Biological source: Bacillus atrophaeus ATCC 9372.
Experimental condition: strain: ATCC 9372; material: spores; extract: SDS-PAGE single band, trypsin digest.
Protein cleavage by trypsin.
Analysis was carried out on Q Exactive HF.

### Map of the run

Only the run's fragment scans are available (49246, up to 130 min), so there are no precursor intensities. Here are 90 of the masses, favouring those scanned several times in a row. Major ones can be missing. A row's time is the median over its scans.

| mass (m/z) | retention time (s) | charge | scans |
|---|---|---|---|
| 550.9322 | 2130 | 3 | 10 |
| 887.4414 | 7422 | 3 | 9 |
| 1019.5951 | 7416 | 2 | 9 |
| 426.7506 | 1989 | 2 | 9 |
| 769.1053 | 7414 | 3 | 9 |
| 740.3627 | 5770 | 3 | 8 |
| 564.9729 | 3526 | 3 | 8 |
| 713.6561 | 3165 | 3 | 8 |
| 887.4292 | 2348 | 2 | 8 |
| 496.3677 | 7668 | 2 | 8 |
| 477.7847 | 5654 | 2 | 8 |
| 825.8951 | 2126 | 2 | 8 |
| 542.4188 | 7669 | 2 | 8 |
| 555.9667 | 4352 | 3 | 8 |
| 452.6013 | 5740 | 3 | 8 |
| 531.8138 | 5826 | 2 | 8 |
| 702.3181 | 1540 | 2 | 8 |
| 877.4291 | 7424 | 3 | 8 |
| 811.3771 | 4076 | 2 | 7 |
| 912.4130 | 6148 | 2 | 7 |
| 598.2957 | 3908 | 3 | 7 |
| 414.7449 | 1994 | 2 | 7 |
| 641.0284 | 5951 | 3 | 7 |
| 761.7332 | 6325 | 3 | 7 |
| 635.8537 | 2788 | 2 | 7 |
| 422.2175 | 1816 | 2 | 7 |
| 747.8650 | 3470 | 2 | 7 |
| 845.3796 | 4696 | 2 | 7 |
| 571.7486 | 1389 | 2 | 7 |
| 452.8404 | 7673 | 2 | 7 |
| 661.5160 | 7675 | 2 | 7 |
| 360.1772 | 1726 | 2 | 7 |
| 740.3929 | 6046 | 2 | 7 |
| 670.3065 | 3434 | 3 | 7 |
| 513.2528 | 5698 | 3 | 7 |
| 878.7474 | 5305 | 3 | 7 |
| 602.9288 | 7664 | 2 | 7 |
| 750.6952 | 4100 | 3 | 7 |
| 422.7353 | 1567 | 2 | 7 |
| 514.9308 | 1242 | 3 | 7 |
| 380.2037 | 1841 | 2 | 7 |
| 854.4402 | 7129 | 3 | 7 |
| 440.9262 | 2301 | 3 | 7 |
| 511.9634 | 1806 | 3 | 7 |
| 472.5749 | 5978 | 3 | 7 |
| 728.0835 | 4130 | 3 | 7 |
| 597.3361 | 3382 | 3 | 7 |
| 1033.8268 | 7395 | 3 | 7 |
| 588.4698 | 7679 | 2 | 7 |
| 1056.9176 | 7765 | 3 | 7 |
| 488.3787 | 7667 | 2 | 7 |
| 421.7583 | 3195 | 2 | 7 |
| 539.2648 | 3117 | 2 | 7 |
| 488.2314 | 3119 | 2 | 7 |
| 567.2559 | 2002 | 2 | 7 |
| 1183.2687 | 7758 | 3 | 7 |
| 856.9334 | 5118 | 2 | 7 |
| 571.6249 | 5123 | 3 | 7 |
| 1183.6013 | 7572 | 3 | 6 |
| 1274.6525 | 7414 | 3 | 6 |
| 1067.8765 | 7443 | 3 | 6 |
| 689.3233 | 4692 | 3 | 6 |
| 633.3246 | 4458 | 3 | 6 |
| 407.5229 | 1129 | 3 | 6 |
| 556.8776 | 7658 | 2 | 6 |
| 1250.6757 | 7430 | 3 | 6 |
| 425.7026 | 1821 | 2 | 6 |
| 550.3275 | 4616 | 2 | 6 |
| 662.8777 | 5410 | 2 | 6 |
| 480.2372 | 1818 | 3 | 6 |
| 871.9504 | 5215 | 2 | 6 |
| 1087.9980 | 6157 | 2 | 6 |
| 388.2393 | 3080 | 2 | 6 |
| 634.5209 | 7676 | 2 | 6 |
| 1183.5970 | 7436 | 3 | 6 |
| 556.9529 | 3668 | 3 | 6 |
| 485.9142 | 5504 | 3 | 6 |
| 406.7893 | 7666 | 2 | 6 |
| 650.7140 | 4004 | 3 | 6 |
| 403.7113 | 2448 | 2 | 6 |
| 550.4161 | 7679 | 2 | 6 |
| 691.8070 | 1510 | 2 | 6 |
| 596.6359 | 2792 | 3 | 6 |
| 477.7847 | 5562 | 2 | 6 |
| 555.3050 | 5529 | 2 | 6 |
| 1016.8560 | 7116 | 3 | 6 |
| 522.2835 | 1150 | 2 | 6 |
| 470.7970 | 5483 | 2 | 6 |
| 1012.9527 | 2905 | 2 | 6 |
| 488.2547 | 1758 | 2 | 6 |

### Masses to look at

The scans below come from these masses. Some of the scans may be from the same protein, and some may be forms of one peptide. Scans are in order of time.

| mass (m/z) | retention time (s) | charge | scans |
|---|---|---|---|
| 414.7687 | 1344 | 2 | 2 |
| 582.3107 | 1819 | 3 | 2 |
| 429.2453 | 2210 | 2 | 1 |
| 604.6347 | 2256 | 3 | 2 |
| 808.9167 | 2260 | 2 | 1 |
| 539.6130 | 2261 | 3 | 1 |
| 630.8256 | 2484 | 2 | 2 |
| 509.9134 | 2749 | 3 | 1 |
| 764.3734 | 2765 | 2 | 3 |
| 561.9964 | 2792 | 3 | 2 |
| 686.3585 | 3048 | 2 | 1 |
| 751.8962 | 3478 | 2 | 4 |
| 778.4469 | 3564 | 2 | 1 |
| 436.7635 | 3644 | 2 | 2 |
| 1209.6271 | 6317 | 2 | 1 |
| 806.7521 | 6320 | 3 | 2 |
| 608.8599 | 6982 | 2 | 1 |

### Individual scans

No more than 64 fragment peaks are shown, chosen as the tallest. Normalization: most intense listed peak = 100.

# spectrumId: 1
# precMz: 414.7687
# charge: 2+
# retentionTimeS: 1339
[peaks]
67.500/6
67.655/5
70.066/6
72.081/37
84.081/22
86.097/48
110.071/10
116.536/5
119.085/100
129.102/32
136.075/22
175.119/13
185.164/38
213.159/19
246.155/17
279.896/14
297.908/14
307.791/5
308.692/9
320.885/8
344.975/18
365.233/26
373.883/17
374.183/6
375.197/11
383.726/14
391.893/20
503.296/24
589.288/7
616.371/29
Top hit: VLLKEAR, very strong, 99%
Interpreted peaks: 72.081 -> immonium V | 84.081 -> immonium K-NH3 | 86.097 -> immonium L/I | 175.119 -> y1+ | 185.164 -> a2+ | 213.159 -> b2+ | 246.155 -> y2+ | 308.692 -> y5++ | 365.233 -> y6++ | 375.197 -> y3+ | 503.296 -> y4+ | 616.371 -> y5+

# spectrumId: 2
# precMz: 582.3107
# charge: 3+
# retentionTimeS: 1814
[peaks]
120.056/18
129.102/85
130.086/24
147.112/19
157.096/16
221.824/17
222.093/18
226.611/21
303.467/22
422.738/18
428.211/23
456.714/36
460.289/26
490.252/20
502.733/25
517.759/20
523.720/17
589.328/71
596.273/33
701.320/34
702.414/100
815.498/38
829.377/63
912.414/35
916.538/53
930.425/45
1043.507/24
Top hit: EARQESQTLIENAKK, very strong, 99%
Interpreted peaks: 129.102 -> y1-H2O+ | 130.086 -> y1-NH3+ | 147.112 -> y1+ | 428.211 -> internal-IENA | 456.714 -> b8-H2O++ | 460.289 -> y4+ | 589.328 -> y5+ | 596.273 -> b5-H2O+ | 701.320 -> b6+ | 702.414 -> y6+ | 815.498 -> y7+ | 829.377 -> b7+ | 912.414 -> b8-H2O+ | 916.538 -> y8+ | 930.425 -> b8+ | 1043.507 -> b9+

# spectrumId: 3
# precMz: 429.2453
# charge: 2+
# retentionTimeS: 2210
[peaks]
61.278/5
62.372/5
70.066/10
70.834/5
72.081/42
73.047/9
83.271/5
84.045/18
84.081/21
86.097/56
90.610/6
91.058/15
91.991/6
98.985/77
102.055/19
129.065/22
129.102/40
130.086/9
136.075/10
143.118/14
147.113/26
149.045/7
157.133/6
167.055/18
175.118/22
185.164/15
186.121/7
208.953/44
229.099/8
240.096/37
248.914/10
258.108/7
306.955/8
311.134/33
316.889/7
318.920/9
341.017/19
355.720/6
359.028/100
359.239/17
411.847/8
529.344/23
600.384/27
Top hit: EQAVAALR, strong, 95%
Interpreted peaks: 72.081 -> immonium V | 84.045 -> immonium E-H2O | 86.097 -> immonium L/I | 102.055 -> a1+ | 175.118 -> y1+ | 240.096 -> b2-H2O+ | 258.108 -> b2+ | 311.134 -> b3-H2O+ | 359.239 -> y3+ | 529.344 -> y5+ | 600.384 -> y6+

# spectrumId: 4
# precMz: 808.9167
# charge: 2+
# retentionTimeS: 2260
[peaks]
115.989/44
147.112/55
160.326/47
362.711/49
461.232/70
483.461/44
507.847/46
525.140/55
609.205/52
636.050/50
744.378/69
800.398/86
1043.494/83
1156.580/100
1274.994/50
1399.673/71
Relative to scan 2, this peptide measures about 128.09 Da lighter. Recurring here: that scan's b9+ and y1+. Moved by the same mass: scan 2's y5+ to 461.232 (y4+ here).
Top hit: EARQESQTLIENAK, strong, 90%
Interpreted peaks: 147.112 -> y1+ | 461.232 -> y4+ | 744.378 -> y13++ | 800.398 -> precursor-NH3++ | 1043.494 -> b9+ | 1156.580 -> b10+ | 1399.673 -> b12+

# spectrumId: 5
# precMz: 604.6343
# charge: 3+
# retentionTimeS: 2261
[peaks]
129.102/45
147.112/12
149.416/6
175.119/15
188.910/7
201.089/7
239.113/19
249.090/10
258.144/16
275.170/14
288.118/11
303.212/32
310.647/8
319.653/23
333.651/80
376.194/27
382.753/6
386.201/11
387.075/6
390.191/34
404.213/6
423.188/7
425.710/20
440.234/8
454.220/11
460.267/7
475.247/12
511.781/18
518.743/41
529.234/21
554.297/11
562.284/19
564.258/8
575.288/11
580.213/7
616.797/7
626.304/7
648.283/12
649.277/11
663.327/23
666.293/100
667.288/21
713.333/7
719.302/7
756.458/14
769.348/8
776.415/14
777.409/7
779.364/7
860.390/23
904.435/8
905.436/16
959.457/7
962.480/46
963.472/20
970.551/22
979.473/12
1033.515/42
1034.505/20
Top hit: QREDHIAGEITSAEQK, very strong, 99%
Interpreted peaks: 129.102 -> y1-H2O+ | 147.112 -> y1+ | 258.144 -> y2-NH3+ | 275.170 -> y2+ | 288.118 -> internal-SAE | 333.651 -> b5++ | 386.201 -> y3-H2O+ | 390.191 -> b6++ | 404.213 -> y3+ | 425.710 -> b7++ | 454.220 -> b8++ | 475.247 -> y4+ | 518.743 -> b9++ | 529.234 -> b4+ | 562.284 -> y5+ | 575.288 -> b10++ | 616.797 -> b11-H2O++ | 648.283 -> b5-H2O+ | 649.277 -> b5-NH3+ | 663.327 -> y6+ | 666.293 -> b5+ | 776.415 -> y7+ | 779.364 -> b6+ | 962.480 -> y9+ | 1033.515 -> y10+

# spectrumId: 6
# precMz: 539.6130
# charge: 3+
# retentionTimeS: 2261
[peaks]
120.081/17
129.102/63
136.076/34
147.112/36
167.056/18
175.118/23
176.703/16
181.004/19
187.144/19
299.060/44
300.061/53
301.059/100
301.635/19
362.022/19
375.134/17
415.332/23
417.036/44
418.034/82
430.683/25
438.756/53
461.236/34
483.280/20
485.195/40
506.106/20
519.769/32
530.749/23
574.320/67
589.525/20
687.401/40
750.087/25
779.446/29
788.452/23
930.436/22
Against scan 2, the neutral mass is about 128.09 Da lighter. Shared peaks include scan 2's b8+ and y1+. Shifted by that mass: that scan's y5+ to 461.236 (y4+ here), y6+ to 574.320 (y5+ here), y7+ to 687.401 (y6+ here), y8+ to 788.452 (y7+ here).
Top hit: EARQESQTLIENAK, strong, 90%
Interpreted peaks: 129.102 -> y1-H2O+ | 147.112 -> y1+ | 461.236 -> y4+ | 574.320 -> y5+ | 687.401 -> y6+ | 788.452 -> y7+ | 930.436 -> b8+

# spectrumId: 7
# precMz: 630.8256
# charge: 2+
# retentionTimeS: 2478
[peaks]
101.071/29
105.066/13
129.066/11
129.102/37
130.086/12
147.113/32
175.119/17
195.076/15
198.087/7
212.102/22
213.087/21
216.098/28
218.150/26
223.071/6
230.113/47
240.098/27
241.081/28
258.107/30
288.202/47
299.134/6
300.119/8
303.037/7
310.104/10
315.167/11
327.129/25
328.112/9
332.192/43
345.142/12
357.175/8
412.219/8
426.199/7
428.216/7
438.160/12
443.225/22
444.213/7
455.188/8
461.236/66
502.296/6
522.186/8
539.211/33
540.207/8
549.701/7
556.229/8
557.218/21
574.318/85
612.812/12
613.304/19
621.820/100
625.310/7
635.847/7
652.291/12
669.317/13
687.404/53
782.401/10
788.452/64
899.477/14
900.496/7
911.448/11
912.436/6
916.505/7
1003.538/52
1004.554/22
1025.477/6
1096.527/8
Compared with scan 6, this peptide measures about 356.18 Da lighter. The peaks in common include that scan's y1+, y4+, y5+, y6+ and y7+.
Top hit: QESQTLIENAK, very strong, 99%
Interpreted peaks: 101.071 -> a1+ | 129.102 -> y1-H2O+ | 130.086 -> y1-NH3+ | 147.113 -> y1+ | 198.087 -> internal-SQ-H2O | 216.098 -> internal-SQ | 218.150 -> y2+ | 230.113 -> a2+ | 240.098 -> b2-H2O+ | 241.081 -> b2-NH3+ | 258.107 -> b2+ | 315.167 -> y3-NH3+ | 327.129 -> b3-H2O+ | 328.112 -> b3-NH3+ | 332.192 -> y3+ | 345.142 -> b3+ | 357.175 -> internal-IEN | 428.216 -> internal-IENA | 443.225 -> y4-H2O+ | 444.213 -> y4-NH3+ | 455.188 -> b4-H2O+ | 461.236 -> y4+ | 556.229 -> b5-H2O+ | 557.218 -> b5-NH3+ | 574.318 -> y5+ | 621.820 -> precursor-H2O++ | 669.317 -> b6-H2O+ | 687.404 -> y6+ | 782.401 -> b7-H2O+ | 788.452 -> y7+ | 899.477 -> y8-NH3+ | 911.448 -> b8-H2O+ | 912.436 -> b8-NH3+ | 916.505 -> y8+ | 1003.538 -> y9+ | 1025.477 -> b9-H2O+ | 1096.527 -> b10-H2O+

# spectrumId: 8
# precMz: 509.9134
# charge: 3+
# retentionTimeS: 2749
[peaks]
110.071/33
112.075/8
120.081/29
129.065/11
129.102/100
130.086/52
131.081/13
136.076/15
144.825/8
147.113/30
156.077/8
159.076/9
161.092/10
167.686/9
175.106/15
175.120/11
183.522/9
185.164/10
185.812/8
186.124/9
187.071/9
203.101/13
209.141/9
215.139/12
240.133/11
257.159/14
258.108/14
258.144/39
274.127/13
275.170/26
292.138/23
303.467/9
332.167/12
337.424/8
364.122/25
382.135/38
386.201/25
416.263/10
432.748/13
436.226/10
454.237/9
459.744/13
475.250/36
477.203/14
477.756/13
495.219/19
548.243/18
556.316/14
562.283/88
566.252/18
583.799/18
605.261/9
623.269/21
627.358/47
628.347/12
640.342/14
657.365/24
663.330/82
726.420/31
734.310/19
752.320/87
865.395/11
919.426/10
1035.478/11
Relative to scan 5, this peptide measures about 284.16 Da lighter. Recurring here: scan 5's y1+, y2+, y4+, y5+ and y6+. Moved by the same mass: that scan's b5+ to 382.135 (b3+ here).
Top hit: EDHIAGEITSAEQK, very strong, 99%
Interpreted peaks: 110.071 -> immonium H | 129.065 -> internal-AG | 129.102 -> y1-H2O+ | 130.086 -> y1-NH3+ | 131.081 -> internal-SA-CO | 147.113 -> y1+ | 159.076 -> internal-SA | 187.071 -> internal-GE | 215.139 -> internal-IT | 257.159 -> y2-H2O+ | 258.108 -> internal-EQ | 258.144 -> y2-NH3+ | 275.170 -> y2+ | 332.167 -> y6++ | 364.122 -> b3-H2O+ | 382.135 -> b3+ | 386.201 -> y3-H2O+ | 475.250 -> y4+ | 477.203 -> b4-H2O+ | 495.219 -> b4+ | 548.243 -> b5-H2O+ | 562.283 -> y5+ | 566.252 -> b5+ | 605.261 -> b6-H2O+ | 663.330 -> y6+ | 734.310 -> b7-H2O+ | 752.320 -> b7+ | 865.395 -> b8+ | 1035.478 -> b10-H2O+

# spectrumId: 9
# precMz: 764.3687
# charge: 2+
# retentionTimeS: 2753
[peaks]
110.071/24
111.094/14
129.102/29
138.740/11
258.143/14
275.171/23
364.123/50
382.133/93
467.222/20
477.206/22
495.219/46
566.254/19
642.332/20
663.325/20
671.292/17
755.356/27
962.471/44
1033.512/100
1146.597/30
Same neutral mass as scan 8, at another charge and at about the same time. The peaks in common include that scan's b3+, b4+, b5+, y2+ and y6+.
Top hit: EDHIAGEITSAEQK, strong, 90%
Interpreted peaks: 110.071 -> immonium H | 129.102 -> y1-H2O+ | 258.143 -> y2-NH3+ | 275.171 -> y2+ | 364.123 -> b3-H2O+ | 382.133 -> b3+ | 467.222 -> a4+ | 477.206 -> b4-H2O+ | 495.219 -> b4+ | 566.254 -> b5+ | 642.332 -> y12++ | 663.325 -> y6+ | 755.356 -> precursor-H2O++ | 962.471 -> y9+ | 1033.512 -> y10+ | 1146.597 -> y11+

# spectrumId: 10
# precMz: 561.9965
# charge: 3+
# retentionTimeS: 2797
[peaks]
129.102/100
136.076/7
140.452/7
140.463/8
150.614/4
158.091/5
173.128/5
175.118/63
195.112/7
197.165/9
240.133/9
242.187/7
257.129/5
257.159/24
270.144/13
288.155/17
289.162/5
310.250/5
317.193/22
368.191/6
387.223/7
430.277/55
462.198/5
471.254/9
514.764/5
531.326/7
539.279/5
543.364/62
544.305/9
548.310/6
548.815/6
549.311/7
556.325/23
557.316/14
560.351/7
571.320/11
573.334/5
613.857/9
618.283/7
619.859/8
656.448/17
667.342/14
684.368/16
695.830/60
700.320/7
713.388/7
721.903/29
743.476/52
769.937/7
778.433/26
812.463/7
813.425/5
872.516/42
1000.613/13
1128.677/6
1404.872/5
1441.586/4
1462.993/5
Top hit: KLGEQQKESIILAAR, very strong, 99%
Interpreted peaks: 158.091 -> y1-NH3+ | 175.118 -> y1+ | 242.187 -> b2+ | 257.159 -> internal-QK | 270.144 -> b5-NH3++ | 317.193 -> y3+ | 430.277 -> y4+ | 471.254 -> b8++ | 514.764 -> b9++ | 539.279 -> b5-NH3+ | 543.364 -> y5+ | 556.325 -> precursor-NH3+++ | 571.320 -> b10++ | 619.859 -> y11-H2O++ | 656.448 -> y6+ | 667.342 -> b6-NH3+ | 684.368 -> b6+ | 713.388 -> y13-NH3++ | 721.903 -> y13++ | 743.476 -> y7+ | 769.937 -> y14-NH3++ | 778.433 -> y14++ | 812.463 -> b7+ | 872.516 -> y8+ | 1000.613 -> y9+ | 1128.677 -> y10+

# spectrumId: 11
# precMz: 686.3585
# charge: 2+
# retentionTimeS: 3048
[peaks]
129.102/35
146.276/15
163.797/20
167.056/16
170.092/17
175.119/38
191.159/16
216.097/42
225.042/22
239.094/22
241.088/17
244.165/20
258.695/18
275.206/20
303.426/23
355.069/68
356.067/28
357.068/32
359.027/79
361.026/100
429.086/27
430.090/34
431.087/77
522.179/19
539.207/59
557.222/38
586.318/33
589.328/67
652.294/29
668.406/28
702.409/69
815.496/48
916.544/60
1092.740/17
Against scan 2, the neutral mass is about 373.21 Da lighter. Recurring here: scan 2's y5+, y6+, y7+ and y8+. Moved by the same mass: scan 2's b8+ to 557.222 (b5+ here).
Top hit: (pyro)-QESQTLIENAKK, strong, 90%
Interpreted peaks: 129.102 -> y1-H2O+ | 275.206 -> y2+ | 539.207 -> b5-H2O+ | 557.222 -> b5+ | 589.328 -> y5+ | 652.294 -> b6-H2O+ | 702.409 -> y6+ | 815.496 -> y7+ | 916.544 -> y8+

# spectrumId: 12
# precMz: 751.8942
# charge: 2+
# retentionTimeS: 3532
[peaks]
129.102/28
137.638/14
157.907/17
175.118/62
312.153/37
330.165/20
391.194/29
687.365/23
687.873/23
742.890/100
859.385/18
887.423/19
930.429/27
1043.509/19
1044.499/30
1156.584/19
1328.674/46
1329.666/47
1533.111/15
Top hit: ESIILAAREESER, strong, 90%
Interpreted peaks: 175.118 -> y1+ | 312.153 -> b3-H2O+ | 330.165 -> b3+ | 391.194 -> y3+ | 687.365 -> y12++ | 687.873 -> y12++ isotope | 742.890 -> precursor-H2O++ | 859.385 -> y7-NH3+ | 930.429 -> y8-NH3+ | 1043.509 -> y9-NH3+ | 1156.584 -> y10-NH3+ | 1328.674 -> b12+ | 1329.666 -> b12+ isotope

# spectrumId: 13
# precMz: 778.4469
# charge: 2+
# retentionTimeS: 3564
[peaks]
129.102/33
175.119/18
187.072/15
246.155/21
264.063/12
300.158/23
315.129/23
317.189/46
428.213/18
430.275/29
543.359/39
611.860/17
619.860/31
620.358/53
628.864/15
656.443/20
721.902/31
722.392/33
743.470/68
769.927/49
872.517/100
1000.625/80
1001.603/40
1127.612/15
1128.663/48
Relative to scan 10, the neutral mass is about 128.09 Da lighter. Shared peaks include that scan's y4+, y5+, y6+, y7+, y8+, y9+, y10+ and y13++.
Top hit: LGEQQKESIILAAR, very strong, 99%
Interpreted peaks: 175.119 -> y1+ | 187.072 -> internal-GE | 246.155 -> y2+ | 300.158 -> b3+ | 315.129 -> internal-GEQ | 317.189 -> y3+ | 428.213 -> b4+ | 430.275 -> y4+ | 543.359 -> y5+ | 619.860 -> y11-H2O++ | 620.358 -> b11++ | 628.864 -> y11++ | 656.443 -> y6+ | 721.902 -> y13++ | 743.470 -> y7+ | 769.927 -> precursor-NH3++ | 872.517 -> y8+ | 1000.625 -> y9+ | 1128.663 -> y10+

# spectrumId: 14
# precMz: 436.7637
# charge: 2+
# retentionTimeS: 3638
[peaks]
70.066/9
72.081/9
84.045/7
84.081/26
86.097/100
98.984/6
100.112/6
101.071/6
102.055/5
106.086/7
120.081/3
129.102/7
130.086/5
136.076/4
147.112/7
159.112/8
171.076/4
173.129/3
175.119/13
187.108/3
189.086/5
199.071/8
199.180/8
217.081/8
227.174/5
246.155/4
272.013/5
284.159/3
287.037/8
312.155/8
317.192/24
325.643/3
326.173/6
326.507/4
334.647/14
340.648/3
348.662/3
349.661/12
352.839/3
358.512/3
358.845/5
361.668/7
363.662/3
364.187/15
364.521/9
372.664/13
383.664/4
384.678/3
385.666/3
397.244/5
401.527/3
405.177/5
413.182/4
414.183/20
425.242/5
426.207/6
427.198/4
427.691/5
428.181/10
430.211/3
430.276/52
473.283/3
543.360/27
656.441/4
Relative to scan 13, the neutral mass is about 683.37 Da lighter. Shared peaks include scan 13's y1+, y2+, y3+, y4+, y5+ and y6+.
Top hit: ESIILAAR, very strong, 99%
Interpreted peaks: 84.045 -> immonium E-H2O | 86.097 -> immonium L/I | 102.055 -> a1+ | 175.119 -> y1+ | 189.086 -> a2+ | 199.071 -> b2-H2O+ | 199.180 -> internal-II-CO | 217.081 -> b2+ | 227.174 -> internal-II | 246.155 -> y2+ | 312.155 -> b3-H2O+ | 317.192 -> y3+ | 425.242 -> b4-H2O+ | 430.276 -> y4+ | 543.360 -> y5+ | 656.441 -> y6+

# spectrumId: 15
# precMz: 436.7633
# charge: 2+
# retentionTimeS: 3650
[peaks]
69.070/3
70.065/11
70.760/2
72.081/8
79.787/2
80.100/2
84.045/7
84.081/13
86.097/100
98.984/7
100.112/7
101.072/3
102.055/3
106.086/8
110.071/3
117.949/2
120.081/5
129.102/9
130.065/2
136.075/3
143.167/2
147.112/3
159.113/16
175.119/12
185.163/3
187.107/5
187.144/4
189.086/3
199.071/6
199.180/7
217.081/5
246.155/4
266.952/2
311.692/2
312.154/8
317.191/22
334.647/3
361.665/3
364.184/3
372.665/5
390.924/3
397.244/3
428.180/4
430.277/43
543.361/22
The same precursor as scan 14 and at about the same time. The peaks in common include that scan's b2+, y1+, y2+, y3+, y4+ and y5+.
Top hit: ESIILAAR, very strong, 99%
Interpreted peaks: 84.045 -> immonium E-H2O | 86.097 -> immonium L/I | 102.055 -> a1+ | 175.119 -> y1+ | 189.086 -> a2+ | 199.071 -> b2-H2O+ | 217.081 -> b2+ | 246.155 -> y2+ | 312.154 -> b3-H2O+ | 317.191 -> y3+ | 430.277 -> y4+ | 543.361 -> y5+

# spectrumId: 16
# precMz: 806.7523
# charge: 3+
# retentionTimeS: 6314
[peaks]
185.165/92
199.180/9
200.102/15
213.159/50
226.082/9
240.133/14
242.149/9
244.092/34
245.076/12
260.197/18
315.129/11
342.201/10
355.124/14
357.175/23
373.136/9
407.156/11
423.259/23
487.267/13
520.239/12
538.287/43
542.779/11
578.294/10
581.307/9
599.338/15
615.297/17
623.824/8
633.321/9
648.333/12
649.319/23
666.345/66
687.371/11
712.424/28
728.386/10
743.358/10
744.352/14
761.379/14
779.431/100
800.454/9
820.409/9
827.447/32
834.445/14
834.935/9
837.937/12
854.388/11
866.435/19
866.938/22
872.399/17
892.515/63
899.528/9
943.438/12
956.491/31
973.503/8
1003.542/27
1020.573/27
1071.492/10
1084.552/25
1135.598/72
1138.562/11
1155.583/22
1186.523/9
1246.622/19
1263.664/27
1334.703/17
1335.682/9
Top hit: VIEKELDEQAQDQLIQDYLK, very strong, 99%
Interpreted peaks: 185.165 -> a2+ | 200.102 -> internal-QA | 213.159 -> b2+ | 242.149 -> internal-QL | 244.092 -> internal-QD | 245.076 -> internal-DE | 260.197 -> y2+ | 315.129 -> internal-AQD | 342.201 -> b3+ | 355.124 -> internal-DEQ-H2O | 357.175 -> internal-DQL | 373.136 -> internal-DEQ | 407.156 -> internal-QDY | 423.259 -> y3+ | 520.239 -> internal-IQDY | 538.287 -> y4+ | 542.779 -> b9++ | 578.294 -> b10++ | 599.338 -> b5+ | 623.824 -> y10-NH3++ | 633.321 -> b11-H2O++ | 648.333 -> y5-H2O+ | 649.319 -> y5-NH3+ | 666.345 -> y5+ | 712.424 -> b6+ | 779.431 -> y6+ | 820.409 -> b14++ | 827.447 -> b7+ | 892.515 -> y7+ | 956.491 -> b8+ | 1003.542 -> y8-NH3+ | 1020.573 -> y8+ | 1084.552 -> b9+ | 1135.598 -> y9+ | 1138.562 -> b10-NH3+ | 1155.583 -> b10+ | 1246.622 -> y10-NH3+ | 1263.664 -> y10+ | 1334.703 -> y11+

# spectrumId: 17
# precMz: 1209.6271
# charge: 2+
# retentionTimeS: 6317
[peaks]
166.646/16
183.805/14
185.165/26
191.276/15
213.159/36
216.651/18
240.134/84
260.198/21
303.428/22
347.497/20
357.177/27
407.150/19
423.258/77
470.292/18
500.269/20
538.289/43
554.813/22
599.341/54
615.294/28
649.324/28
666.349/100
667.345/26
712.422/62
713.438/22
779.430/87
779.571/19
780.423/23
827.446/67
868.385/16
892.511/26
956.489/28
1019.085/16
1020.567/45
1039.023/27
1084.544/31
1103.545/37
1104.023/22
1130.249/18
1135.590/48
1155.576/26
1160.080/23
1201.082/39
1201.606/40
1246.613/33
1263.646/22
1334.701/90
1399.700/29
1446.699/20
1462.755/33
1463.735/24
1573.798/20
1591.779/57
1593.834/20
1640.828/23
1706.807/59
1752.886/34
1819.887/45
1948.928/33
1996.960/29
Same neutral mass as scan 16, at another charge and at about the same time. The peaks in common include that scan's y4+, y5+, y6+, y7+, y8+, y9+, y10+ and y11+.
Top hit: VIEKELDEQAQDQLIQDYLK, very strong, 99%
Interpreted peaks: 185.165 -> a2+ | 213.159 -> b2+ | 260.198 -> y2+ | 357.177 -> internal-DQL | 423.258 -> y3+ | 470.292 -> b4+ | 500.269 -> internal-IEKE | 538.289 -> y4+ | 599.341 -> b5+ | 649.324 -> y5-NH3+ | 666.349 -> y5+ | 712.422 -> b6+ | 779.430 -> y6+ | 827.446 -> b7+ | 892.511 -> y7+ | 956.489 -> b8+ | 1020.567 -> y8+ | 1039.023 -> y17++ | 1084.544 -> b9+ | 1103.545 -> y18++ | 1135.590 -> y9+ | 1155.576 -> b10+ | 1160.080 -> y19++ | 1246.613 -> y10-NH3+ | 1263.646 -> y10+ | 1334.701 -> y11+ | 1462.755 -> y12+ | 1573.798 -> y13-H2O+ | 1591.779 -> y13+ | 1706.807 -> y14+ | 1752.886 -> b15+ | 1819.887 -> y15+ | 1948.928 -> y16+

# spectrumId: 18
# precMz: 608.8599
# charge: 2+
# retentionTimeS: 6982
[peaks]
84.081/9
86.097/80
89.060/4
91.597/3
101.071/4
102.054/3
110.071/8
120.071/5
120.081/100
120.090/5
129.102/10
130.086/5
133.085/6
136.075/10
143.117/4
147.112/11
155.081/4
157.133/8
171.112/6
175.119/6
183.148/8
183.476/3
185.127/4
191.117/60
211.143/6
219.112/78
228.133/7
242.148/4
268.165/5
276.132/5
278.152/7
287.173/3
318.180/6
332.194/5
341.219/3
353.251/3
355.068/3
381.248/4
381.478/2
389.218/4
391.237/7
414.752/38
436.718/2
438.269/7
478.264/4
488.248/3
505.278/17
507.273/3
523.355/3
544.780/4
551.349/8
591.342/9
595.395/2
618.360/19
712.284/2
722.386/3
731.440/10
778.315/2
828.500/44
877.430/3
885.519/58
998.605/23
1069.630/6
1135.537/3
Top hit: FALGPLLNIMK, very strong, 99%
Interpreted peaks: 84.081 -> immonium K-NH3 | 86.097 -> immonium L/I | 120.081 -> immonium F | 129.102 -> y1-H2O+ | 130.086 -> y1-NH3+ | 143.117 -> internal-LG-CO | 147.112 -> y1+ | 155.081 -> internal-GP | 157.133 -> internal-AL-CO | 171.112 -> internal-LG | 183.148 -> internal-PL-CO | 185.127 -> internal-AL | 191.117 -> a2+ | 211.143 -> internal-PL | 219.112 -> b2+ | 228.133 -> internal-LN | 242.148 -> internal-ALG | 268.165 -> internal-LGP | 278.152 -> y2+ | 332.194 -> b3+ | 341.219 -> internal-LLN | 381.248 -> internal-LGPL | 389.218 -> b4+ | 391.237 -> y3+ | 414.752 -> y7++ | 438.269 -> internal-PLLN | 488.248 -> y4-NH3+ | 505.278 -> y4+ | 551.349 -> internal-PLLNI | 618.360 -> y5+ | 731.440 -> y6+ | 828.500 -> y7+ | 885.519 -> y8+ | 998.605 -> y9+ | 1069.630 -> y10+

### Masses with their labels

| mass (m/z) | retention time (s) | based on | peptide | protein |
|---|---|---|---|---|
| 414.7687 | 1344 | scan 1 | VLLKEAR | atpF |
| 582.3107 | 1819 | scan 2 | EARQESQTLIENAKK | atpF |
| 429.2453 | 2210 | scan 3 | EQAVAALR | atpF |
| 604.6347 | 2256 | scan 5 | QREDHIAGEITSAEQK | atpF |
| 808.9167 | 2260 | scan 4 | EARQESQTLIENAK | atpF |
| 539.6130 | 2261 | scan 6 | EARQESQTLIENAK | atpF |
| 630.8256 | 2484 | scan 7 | QESQTLIENAK | atpF |
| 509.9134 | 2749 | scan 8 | EDHIAGEITSAEQK | atpF |
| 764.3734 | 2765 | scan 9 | EDHIAGEITSAEQK | atpF |
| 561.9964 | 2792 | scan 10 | KLGEQQKESIILAAR | atpF |
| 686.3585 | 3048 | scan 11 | (pyro)-QESQTLIENAKK | atpF |
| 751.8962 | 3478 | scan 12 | ESIILAAREESER | atpF |
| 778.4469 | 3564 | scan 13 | LGEQQKESIILAAR | atpF |
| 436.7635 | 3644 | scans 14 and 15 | ESIILAAR | atpF |
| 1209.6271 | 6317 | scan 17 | VIEKELDEQAQDQLIQDYLK | atpF |
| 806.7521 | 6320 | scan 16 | VIEKELDEQAQDQLIQDYLK | atpF |
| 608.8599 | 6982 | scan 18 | FALGPLLNIMK | atpF |

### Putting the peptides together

- Scans 1, 2, 3, 4, 5, 6, 7, 8, 9, 10, 11, 12, 13, 14, 15, 16, 17 and 18: 14 peptides of ATP synthase subunit b (atpF, A0ABN3ZDJ2). These scans cover residues 36-62, 75-112, 126-133 and 147-166 of its 172 residues.